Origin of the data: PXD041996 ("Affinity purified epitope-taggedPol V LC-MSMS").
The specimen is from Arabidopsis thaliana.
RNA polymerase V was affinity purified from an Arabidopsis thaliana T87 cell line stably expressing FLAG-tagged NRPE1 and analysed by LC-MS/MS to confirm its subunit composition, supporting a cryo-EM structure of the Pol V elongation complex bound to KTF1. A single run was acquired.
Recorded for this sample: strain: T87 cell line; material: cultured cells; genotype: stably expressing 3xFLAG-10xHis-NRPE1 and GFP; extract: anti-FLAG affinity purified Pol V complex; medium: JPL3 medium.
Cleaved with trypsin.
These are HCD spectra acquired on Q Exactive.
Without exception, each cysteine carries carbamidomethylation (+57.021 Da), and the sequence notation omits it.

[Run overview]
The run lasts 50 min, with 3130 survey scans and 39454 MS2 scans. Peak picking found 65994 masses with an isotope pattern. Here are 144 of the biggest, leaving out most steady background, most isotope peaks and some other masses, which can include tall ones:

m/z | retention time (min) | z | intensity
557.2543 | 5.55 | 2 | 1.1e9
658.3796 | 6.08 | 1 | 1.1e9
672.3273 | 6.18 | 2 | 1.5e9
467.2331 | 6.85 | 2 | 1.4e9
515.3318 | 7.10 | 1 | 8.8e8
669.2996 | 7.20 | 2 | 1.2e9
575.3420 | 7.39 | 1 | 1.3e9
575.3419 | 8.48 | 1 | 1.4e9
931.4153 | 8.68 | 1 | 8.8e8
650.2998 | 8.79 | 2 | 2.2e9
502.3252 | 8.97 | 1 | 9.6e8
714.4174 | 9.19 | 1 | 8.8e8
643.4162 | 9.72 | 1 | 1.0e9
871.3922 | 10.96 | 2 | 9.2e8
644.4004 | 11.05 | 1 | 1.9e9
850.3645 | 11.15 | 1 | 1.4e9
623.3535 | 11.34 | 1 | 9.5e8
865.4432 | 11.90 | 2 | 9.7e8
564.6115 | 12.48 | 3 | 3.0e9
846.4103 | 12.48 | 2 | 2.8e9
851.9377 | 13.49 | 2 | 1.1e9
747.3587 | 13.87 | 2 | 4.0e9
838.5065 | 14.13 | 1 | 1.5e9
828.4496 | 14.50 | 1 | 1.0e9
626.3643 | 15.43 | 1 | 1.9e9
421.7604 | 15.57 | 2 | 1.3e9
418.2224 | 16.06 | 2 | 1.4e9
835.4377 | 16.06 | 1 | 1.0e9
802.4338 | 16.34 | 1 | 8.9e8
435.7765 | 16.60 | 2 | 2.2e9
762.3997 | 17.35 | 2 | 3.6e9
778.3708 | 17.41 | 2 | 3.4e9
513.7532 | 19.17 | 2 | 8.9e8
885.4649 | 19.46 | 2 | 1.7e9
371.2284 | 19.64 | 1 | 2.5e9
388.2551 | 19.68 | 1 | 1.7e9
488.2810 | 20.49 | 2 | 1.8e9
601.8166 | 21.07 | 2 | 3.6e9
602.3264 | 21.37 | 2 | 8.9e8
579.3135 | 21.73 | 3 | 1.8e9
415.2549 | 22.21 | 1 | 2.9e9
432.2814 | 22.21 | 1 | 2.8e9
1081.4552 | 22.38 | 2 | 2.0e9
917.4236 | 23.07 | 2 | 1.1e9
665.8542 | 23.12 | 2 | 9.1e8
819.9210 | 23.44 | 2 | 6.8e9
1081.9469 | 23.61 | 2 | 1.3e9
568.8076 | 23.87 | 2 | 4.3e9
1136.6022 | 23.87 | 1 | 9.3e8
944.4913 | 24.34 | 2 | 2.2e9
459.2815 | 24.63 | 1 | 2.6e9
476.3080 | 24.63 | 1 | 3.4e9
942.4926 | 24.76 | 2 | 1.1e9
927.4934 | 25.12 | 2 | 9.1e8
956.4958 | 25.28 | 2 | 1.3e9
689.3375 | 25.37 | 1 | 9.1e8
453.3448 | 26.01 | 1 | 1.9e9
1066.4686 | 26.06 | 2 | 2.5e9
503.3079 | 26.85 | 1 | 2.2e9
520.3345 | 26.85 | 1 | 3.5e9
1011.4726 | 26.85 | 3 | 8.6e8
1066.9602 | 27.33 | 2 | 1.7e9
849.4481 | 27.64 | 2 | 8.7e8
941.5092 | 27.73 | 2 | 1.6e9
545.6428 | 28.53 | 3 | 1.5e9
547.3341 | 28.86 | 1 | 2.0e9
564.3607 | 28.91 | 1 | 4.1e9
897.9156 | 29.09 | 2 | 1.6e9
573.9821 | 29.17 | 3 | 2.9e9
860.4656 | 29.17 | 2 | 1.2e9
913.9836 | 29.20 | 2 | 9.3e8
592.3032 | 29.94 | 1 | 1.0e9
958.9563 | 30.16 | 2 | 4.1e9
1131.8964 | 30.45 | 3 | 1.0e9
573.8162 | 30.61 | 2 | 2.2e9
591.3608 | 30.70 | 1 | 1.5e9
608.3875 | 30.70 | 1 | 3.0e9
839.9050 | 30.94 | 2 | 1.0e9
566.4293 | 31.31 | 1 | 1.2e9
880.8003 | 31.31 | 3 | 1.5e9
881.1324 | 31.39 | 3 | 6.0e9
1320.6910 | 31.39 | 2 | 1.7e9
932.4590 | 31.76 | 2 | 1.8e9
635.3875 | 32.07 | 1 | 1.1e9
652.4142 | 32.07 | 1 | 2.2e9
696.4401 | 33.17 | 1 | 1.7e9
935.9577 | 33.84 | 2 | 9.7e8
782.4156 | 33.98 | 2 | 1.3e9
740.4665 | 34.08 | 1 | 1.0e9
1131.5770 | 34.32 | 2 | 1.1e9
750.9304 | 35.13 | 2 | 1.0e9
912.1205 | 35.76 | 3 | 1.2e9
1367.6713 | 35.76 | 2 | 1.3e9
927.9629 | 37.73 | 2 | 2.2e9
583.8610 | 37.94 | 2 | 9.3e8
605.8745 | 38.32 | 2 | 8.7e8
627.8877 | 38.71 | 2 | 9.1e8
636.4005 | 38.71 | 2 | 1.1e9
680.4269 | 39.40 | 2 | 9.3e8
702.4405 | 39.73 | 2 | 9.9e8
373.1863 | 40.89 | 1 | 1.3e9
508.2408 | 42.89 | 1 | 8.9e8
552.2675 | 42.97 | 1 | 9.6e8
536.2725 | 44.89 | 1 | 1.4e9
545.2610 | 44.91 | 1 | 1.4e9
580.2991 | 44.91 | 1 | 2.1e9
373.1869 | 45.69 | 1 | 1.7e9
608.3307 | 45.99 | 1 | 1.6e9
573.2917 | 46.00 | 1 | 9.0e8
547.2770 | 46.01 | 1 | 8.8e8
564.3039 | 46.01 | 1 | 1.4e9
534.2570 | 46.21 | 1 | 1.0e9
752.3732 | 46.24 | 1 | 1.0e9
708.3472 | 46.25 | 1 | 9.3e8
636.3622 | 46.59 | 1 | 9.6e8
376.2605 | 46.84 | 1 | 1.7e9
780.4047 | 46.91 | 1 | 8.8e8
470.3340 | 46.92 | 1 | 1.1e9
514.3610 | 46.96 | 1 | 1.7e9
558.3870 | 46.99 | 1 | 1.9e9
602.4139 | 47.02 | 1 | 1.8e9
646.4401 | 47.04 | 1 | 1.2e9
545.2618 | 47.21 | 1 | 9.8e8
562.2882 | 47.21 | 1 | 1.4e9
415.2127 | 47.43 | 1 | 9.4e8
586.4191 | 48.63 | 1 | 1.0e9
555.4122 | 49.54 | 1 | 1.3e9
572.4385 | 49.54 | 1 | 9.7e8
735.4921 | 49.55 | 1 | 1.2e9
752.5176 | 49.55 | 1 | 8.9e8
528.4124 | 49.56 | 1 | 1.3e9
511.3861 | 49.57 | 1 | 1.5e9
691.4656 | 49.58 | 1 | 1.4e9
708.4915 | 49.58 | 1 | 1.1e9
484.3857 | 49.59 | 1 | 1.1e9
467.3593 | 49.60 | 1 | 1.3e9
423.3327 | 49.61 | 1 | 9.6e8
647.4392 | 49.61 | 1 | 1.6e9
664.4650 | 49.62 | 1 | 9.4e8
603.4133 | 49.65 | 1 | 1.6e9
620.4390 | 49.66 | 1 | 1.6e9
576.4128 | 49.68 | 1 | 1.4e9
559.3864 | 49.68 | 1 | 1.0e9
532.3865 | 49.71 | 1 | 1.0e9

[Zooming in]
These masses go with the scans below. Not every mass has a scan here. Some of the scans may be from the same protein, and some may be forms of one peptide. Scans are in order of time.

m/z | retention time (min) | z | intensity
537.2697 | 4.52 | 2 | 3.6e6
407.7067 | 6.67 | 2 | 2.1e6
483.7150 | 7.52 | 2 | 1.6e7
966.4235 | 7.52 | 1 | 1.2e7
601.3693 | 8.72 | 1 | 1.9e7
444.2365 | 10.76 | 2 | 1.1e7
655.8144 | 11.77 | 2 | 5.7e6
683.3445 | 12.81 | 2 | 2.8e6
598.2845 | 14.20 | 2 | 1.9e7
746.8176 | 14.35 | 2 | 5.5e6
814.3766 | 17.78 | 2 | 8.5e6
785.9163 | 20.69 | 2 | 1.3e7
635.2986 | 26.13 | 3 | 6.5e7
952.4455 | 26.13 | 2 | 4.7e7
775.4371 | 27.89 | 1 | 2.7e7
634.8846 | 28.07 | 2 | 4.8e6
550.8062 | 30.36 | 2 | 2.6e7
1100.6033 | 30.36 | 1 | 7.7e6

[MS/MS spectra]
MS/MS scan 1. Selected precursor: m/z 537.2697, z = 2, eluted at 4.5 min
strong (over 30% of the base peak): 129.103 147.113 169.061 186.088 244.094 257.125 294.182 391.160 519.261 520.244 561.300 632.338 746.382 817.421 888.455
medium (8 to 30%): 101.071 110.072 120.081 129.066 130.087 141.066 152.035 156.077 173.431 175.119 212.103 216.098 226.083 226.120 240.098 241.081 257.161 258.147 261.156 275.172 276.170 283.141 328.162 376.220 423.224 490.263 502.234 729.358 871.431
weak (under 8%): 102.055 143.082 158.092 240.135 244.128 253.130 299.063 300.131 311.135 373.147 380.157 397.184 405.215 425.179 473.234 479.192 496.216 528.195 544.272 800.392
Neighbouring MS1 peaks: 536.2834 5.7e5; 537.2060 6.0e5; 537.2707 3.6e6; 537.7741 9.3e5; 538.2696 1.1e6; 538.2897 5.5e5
Interpreted peaks:
- 147.113: y1
- 275.172: y2
- 376.220: y3
- 490.263: y4
- 561.300: y5
- 632.338: y6
- 746.382: y7
- 817.421: y8
- 888.455: y9
- 186.088: b2
- 257.125: b3
- 328.162: b4
- 129.103: y1-H2O
- 130.087: y1-NH3
- 257.161: y2-H2O
- 258.147: y2-NH3
- 473.234: y4-NH3
- 544.272: y5-NH3
- 729.358: y7-NH3
- 800.392: y8-NH3
- 871.431: y9-NH3
- 169.061: b2-NH3
- 240.098: b3-NH3
- 311.135: b4-NH3
- 425.179: b5-NH3
- 496.216: b6-NH3
- 158.092: a2
- 143.082: internal AA
- 216.098: internal NT
- 101.071: immonium Q
Call: GQAANAANTQK (secure)

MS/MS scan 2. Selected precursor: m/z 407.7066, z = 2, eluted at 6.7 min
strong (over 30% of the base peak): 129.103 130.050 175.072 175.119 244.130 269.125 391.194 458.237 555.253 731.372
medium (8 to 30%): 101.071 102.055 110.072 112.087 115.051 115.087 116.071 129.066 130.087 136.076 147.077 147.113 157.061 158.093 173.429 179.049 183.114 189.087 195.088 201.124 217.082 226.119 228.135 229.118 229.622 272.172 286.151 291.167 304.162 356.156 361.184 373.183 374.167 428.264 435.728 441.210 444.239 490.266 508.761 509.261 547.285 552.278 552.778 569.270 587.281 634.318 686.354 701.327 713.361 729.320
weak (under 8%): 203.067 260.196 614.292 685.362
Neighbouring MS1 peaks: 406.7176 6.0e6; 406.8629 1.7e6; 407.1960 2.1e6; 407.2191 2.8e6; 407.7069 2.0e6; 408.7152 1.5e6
Interpreted peaks:
- 175.119: y1
- 304.162: y2
- 361.184: y3
- 458.237: y4
- 229.622: y4²⁺
- 587.281: y5
- 686.354: y6
- 129.066: b2
- 228.135: b3
- 158.093: y1-NH3
- 286.151: y2-H2O
- 441.210: y4-NH3
- 569.270: y5-H2O
- 101.071: a2
- 102.055: immonium E
- 112.087: immonium R-NH3
Call: GAVEPGER (secure)

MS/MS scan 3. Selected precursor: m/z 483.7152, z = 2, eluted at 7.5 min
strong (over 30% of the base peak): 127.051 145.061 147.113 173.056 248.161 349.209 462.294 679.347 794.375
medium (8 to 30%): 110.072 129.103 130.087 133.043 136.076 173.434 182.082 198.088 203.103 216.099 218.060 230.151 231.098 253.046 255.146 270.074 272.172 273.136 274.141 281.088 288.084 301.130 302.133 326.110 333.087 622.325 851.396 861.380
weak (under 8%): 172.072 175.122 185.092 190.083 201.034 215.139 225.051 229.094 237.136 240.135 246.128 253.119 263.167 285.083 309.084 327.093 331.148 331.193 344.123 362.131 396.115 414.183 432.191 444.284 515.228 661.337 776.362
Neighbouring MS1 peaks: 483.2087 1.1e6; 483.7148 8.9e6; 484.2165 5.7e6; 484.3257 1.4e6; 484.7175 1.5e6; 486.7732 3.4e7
Interpreted peaks:
- 147.113: y1
- 248.161: y2
- 349.209: y3
- 462.294: y4
- 622.325: y5
- 679.347: y6
- 794.375: y7
- 851.396: y8
- 173.056: b2
- 288.084: b3
- 129.103: y1-H2O
- 130.087: y1-NH3
- 230.151: y2-H2O
- 444.284: y4-H2O
- 661.337: y6-H2O
- 776.362: y7-H2O
- 270.074: b3-H2O
- 327.093: b4-H2O
- 145.061: a2
- 185.092: internal TT-H2O
- 203.103: internal TT
- 215.139: internal IT
- 218.060: internal GC
- 333.087: internal DGC
- 432.191: internal GCIT
- 133.043: immonium C(cam)
Call: DGDGCITTK (secure)

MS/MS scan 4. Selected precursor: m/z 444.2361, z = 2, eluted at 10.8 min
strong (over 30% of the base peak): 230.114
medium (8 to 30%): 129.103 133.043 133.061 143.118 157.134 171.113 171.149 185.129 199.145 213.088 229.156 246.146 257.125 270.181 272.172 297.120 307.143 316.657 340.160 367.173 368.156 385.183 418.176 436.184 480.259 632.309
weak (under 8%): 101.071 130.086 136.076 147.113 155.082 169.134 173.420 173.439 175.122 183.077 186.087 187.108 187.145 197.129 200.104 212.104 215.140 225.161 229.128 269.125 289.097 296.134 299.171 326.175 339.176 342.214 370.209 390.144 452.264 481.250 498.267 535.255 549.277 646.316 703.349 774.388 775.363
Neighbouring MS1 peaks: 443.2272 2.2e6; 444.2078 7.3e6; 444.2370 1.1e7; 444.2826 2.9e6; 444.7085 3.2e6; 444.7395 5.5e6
Interpreted peaks:
- 147.113: y1
- 307.143: y2
- 436.184: y3
- 535.255: y4
- 632.309: y5
- 316.657: y5²⁺
- 703.349: y6
- 774.388: y7
- 185.129: b2
- 129.103: y1-H2O
- 130.086: y1-NH3
- 418.176: y3-H2O
- 157.134: a2
- 133.043: immonium C(cam)
Call: LAAPVECK (secure)

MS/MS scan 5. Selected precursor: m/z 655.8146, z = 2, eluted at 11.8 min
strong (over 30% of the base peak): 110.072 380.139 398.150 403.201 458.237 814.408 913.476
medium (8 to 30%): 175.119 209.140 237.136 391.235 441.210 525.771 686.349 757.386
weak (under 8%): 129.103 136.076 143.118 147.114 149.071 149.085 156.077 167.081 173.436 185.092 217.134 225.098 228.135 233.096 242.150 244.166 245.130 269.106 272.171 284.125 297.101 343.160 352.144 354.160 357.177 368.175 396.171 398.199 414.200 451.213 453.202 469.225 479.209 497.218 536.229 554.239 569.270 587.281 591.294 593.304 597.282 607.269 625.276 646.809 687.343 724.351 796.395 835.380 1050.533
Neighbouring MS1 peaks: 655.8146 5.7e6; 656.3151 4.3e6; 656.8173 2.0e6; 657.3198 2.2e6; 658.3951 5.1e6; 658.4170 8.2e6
Against scan 2, this peptide measures about 496.22 Da heavier. The peaks in common include that scan's y1, y4, y5 and y6. Shifted by that mass: that scan's b2 to 625.276 (b6 here), b3 to 724.351 (b7 here).
Interpreted peaks:
- 175.119: y1
- 458.237: y4
- 587.281: y5
- 686.349: y6
- 757.386: y7
- 814.408: y8
- 913.476: y9
- 1050.533: y10
- 525.771: y10²⁺
- 591.294: y11²⁺
- 398.150: b3
- 497.218: b4
- 554.239: b5
- 625.276: b6
- 724.351: b7
- 441.210: y4-NH3
- 569.270: y5-H2O
- 796.395: y8-H2O
- 380.139: b3-H2O
- 479.209: b4-H2O
- 536.229: b5-H2O
- 607.269: b6-H2O
- 835.380: b8-H2O
- 233.096: a2
- 469.225: a4
- 597.282: a6
- 646.809: precursor-H2O²⁺
- 209.140: internal HV-CO
- 228.135: internal VGA
- 237.136: internal HV
- 269.106: internal MH
- 284.125: internal EPG
- 357.177: internal GAVE
- 368.175: internal MHV
- 110.072: immonium H
Call: EMHVGAVEPGER (secure)

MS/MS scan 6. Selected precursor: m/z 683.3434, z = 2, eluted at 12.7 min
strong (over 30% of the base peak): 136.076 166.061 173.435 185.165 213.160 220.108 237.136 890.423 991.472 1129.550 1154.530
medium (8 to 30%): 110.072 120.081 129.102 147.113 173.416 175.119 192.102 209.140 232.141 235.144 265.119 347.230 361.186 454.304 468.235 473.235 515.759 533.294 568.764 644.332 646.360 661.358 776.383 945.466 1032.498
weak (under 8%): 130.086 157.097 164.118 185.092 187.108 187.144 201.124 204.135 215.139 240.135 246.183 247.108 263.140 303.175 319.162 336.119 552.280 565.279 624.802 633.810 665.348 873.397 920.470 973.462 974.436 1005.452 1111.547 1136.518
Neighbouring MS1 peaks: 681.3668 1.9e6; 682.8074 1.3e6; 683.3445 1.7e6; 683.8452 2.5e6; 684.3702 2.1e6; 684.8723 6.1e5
Interpreted peaks:
- 175.119: y1
- 232.141: y2
- 303.175: y3
- 646.360: y6
- 945.466: y9
- 473.235: y9²⁺
- 1032.498: y10
- 1129.550: y11
- 565.279: y11²⁺
- 633.810: y12²⁺
- 237.136: b2
- 1111.547: y11-H2O
- 624.802: y12-H2O²⁺
- 209.140: a2
- 110.072: immonium H
Call: VHPSPSDLTEAGR (secure)

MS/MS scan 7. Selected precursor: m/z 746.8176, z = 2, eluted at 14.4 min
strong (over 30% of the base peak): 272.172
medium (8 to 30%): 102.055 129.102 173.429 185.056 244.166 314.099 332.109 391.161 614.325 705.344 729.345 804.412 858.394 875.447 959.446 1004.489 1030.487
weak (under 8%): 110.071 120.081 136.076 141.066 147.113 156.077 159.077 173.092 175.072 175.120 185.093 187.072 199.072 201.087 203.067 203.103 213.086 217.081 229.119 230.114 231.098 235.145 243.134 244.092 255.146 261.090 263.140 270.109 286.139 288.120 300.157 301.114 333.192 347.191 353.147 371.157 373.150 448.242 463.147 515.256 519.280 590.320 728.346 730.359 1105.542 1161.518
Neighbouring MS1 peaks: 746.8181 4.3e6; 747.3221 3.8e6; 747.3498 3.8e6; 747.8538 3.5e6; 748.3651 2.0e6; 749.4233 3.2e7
Interpreted peaks:
- 175.120: y1
- 272.172: y2
- 515.256: y4
- 614.325: y5
- 729.345: y6
- 858.394: y7
- 959.446: y8
- 1030.487: y9
- 1161.518: y10
- 203.067: b2
- 332.109: b3
- 463.147: b4
- 255.146: y2-NH3
- 185.056: b2-H2O
- 314.099: b3-H2O
- 175.072: a2
- 173.092: internal AT
- 185.093: internal DP-CO
- 199.072: internal SE-H2O
- 203.103: internal TE-CO
- 213.086: internal DP
- 217.081: internal SE
- 231.098: internal TE
- 244.092: internal QD
- 261.090: internal EM
- 102.055: immonium E
Call: DSEMATEDVQDPR (secure)
Likely co-fragmented peptide: GETTTEAVDAATAEK (2+), giving y1 147.113, b2 187.072, b3 288.120, y3 347.191, y4 448.242, y5 519.280, y7 705.344, y8 804.412, y9 875.447, y10 1004.489, y11 1105.542

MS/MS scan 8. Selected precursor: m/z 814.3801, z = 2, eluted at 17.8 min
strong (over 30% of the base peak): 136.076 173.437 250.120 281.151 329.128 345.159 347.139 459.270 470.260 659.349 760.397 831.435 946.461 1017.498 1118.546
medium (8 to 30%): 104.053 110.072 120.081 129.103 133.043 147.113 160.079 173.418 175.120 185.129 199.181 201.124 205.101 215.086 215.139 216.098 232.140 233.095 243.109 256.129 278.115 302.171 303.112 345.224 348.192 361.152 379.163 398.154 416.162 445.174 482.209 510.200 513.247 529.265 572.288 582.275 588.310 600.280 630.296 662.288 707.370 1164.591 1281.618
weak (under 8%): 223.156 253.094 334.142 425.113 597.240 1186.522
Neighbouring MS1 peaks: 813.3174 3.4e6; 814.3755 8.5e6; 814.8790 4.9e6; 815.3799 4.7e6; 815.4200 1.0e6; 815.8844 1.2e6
Interpreted peaks:
- 175.120: y1
- 232.140: y2
- 345.224: y3
- 459.270: y4
- 588.310: y5
- 659.349: y6
- 760.397: y7
- 831.435: y8
- 946.461: y9
- 1017.498: y10
- 1118.546: y11
- 1281.618: y12
- 233.095: b2
- 347.139: b3
- 510.200: b4
- 215.086: b2-H2O
- 329.128: b3-H2O
- 205.101: a2
- 482.209: a4
- 216.098: internal TN
- 250.120: internal NY-CO
- 278.115: internal NY
- 361.152: internal TNY-H2O
- 379.163: internal TNY
- 104.053: immonium M
- 136.076: immonium Y
Call: MTNYTADATAENIGR (probable)

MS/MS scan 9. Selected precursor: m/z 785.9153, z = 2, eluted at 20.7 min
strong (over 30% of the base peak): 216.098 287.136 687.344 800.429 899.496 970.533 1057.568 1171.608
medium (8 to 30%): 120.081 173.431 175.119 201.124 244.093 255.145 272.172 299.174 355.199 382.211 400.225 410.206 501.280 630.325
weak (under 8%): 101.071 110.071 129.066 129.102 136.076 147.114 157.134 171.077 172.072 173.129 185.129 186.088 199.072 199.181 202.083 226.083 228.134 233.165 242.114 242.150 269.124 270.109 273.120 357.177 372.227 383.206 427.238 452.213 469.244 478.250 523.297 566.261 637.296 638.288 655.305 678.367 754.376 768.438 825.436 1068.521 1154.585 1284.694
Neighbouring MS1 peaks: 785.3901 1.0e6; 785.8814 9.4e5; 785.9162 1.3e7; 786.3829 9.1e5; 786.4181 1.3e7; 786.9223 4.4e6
Interpreted peaks:
- 175.119: y1
- 272.172: y2
- 501.280: y4
- 630.325: y5
- 687.344: y6
- 800.429: y7
- 899.496: y8
- 970.533: y9
- 1057.568: y10
- 1284.694: y12
- 678.367: y13²⁺
- 216.098: b2
- 287.136: b3
- 400.225: b4
- 1171.608: b12
- 255.145: y2-NH3
- 383.206: y3-NH3
- 199.072: b2-NH3
- 269.124: b3-H2O
- 270.109: b3-NH3
- 382.211: b4-H2O
- 655.305: b7-NH3
- 754.376: b8-NH3
- 372.227: a4
- 157.134: internal AL-CO
- 185.129: internal AL
- 186.088: internal NA
- 202.083: internal NS
- 228.134: internal LN
- 273.120: internal NSA
- 299.174: internal NAL
- 101.071: immonium Q
Call: TNALNSAVLGETQPR (secure)

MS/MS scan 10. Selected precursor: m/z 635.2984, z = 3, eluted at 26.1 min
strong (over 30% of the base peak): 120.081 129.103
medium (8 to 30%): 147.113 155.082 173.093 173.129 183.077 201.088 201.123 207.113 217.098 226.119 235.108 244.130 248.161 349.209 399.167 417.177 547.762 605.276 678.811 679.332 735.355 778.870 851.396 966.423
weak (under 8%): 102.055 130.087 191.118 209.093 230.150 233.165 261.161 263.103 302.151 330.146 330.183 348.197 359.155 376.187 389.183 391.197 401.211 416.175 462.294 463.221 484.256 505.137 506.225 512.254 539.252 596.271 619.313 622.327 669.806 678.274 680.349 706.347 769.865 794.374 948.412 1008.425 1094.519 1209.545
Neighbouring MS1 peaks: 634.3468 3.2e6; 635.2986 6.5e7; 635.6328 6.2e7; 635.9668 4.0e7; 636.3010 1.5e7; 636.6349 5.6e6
Relative to scan 3, this peptide measures about 937.46 Da heavier. Recurring here: that scan's y1, y2, y3, y4, y5, y7 and y8.
Interpreted peaks:
- 147.113: y1
- 248.161: y2
- 349.209: y3
- 462.294: y4
- 622.327: y5
- 794.374: y7
- 851.396: y8
- 966.423: y9
- 1094.519: y10
- 547.762: y10²⁺
- 1209.545: y11
- 605.276: y11²⁺
- 678.811: y12²⁺
- 735.355: y13²⁺
- 778.870: y14²⁺
- 201.088: b2
- 129.103: y1-H2O
- 130.087: y1-NH3
- 230.150: y2-H2O
- 948.412: y9-H2O
- 539.252: y10-NH3²⁺
- 596.271: y11-H2O²⁺
- 669.806: y12-H2O²⁺
- 769.865: y14-H2O²⁺
- 183.077: b2-H2O
- 330.146: b3-H2O
- 417.177: b4-H2O
- 102.055: a1
- 173.093: a2
- 173.129: internal SL-CO
- 201.123: internal SL
- 207.113: internal FS-CO
- 217.098: internal FS-H2O
- 233.165: internal LF-CO
- 235.108: internal FS
- 244.130: internal DK
- 261.161: internal LF
- 263.103: internal FD
- 359.155: internal DKD
- 376.187: internal LFD
- 391.197: internal FDK
- 463.221: internal SLFD
- 506.225: internal FDKD
- 120.081: immonium F
Call: EAFSLFDKDGDGCITTK (secure)

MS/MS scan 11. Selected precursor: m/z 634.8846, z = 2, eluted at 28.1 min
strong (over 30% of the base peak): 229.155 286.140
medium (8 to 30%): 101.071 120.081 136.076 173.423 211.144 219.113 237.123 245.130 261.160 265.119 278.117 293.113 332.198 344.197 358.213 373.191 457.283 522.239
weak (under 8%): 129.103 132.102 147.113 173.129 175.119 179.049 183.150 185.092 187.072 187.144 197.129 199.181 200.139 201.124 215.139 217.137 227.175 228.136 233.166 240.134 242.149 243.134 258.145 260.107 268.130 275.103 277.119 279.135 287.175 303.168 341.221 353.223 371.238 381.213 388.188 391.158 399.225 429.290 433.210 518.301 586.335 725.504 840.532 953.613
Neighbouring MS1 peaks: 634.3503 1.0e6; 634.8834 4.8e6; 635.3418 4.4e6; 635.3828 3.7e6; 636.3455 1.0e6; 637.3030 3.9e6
Interpreted peaks:
- 147.113: y1
- 725.504: y6
- 840.532: y7
- 953.613: y8
- 129.103: y1-H2O
Call: SDILDLRPVIK (favoured)

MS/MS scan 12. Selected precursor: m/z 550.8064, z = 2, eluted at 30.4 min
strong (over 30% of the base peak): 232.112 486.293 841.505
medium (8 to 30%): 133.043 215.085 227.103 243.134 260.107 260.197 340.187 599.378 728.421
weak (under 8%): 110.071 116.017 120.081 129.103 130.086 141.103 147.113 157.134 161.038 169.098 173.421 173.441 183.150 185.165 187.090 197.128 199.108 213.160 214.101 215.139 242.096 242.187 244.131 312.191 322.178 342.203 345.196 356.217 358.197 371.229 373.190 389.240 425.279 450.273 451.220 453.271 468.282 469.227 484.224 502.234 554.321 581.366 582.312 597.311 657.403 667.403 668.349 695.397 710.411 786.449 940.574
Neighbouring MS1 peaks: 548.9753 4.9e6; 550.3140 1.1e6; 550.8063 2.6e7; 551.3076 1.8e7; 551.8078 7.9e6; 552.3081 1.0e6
Interpreted peaks:
- 147.113: y1
- 260.197: y2
- 389.240: y3
- 486.293: y4
- 599.378: y5
- 728.421: y6
- 841.505: y7
- 940.574: y8
- 260.107: b2
- 373.190: b3
- 502.234: b4
- 129.103: y1-H2O
- 130.086: y1-NH3
- 242.187: y2-H2O
- 371.229: y3-H2O
- 468.282: y4-H2O
- 581.366: y5-H2O
- 710.411: y6-H2O
- 242.096: b2-H2O
- 484.224: b4-H2O
- 597.311: b5-H2O
- 133.043: a1
- 232.112: a2
- 345.196: a3
- 185.165: internal VI-CO
- 199.108: internal PE-CO
- 213.160: internal VI
- 215.139: internal IE-CO
- 227.103: internal PE
- 243.134: internal IE
- 322.178: internal ELP-H2O
- 340.187: internal ELP
- 342.203: internal VIE
- 356.217: internal IEL
- 453.271: internal IELP
- 469.227: internal ELPE
Call: CVIELPELK (secure)

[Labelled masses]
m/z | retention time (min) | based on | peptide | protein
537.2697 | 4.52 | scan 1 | GQAANAANTQK | FMT
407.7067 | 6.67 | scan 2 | GAVEPGER | APT1
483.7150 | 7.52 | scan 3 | DGDGCITTK | CAM2 (or a close relative)
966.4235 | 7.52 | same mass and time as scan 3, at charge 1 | DGDGCITTK | CAM2 (or a close relative)
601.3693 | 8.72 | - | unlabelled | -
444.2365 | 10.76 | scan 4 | LAAPVECK | FMT
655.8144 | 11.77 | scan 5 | EMHVGAVEPGER | APT1
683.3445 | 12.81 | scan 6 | VHPSPSDLTEAGR | tryptophan synthase (A0A178UFQ0)
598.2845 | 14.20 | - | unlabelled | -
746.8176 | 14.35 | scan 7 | DSEMATEDVQDPR | APT1
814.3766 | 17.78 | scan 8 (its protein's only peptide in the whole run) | MTNYTADATAENIGR | NFD3 (rests on one peptide)
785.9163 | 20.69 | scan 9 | TNALNSAVLGETQPR | FMT
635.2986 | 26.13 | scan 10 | EAFSLFDKDGDGCITTK | CAM2 (or a close relative)
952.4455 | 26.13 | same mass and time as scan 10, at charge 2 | EAFSLFDKDGDGCITTK | CAM2 (or a close relative)
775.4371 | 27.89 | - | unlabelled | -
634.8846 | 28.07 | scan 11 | SDILDLRPVIK (uncertain) | FMT, if the peptide is right
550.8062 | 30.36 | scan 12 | CVIELPELK | APT1 (or a close relative)
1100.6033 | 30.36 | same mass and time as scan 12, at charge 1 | CVIELPELK | APT1 (or a close relative)

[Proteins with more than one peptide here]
- Scans 1, 4 and 9: 3 peptides of Clustered mitochondria protein (FMT, F4J5S1). These scans cover residues 638-645, 1258-1268 and 1292-1306 of its 1407 residues. Scan 11 may belong here too.
- Scans 2, 5, 7 and 12: 4 peptides of Adenine phosphoribosyltransferase 1, chloroplastic (APT1, P31166). These scans cover residues 58-70, 173-184 and 217-225 of its 243 residues. 1 of the peptides could also come from a close relative.
- Scans 3 and 10: 2 peptides of Calmodulin-2 (CAM2, P0DH97). These scans cover residues 15-31 of its 149 residues. Each could also come from a close relative.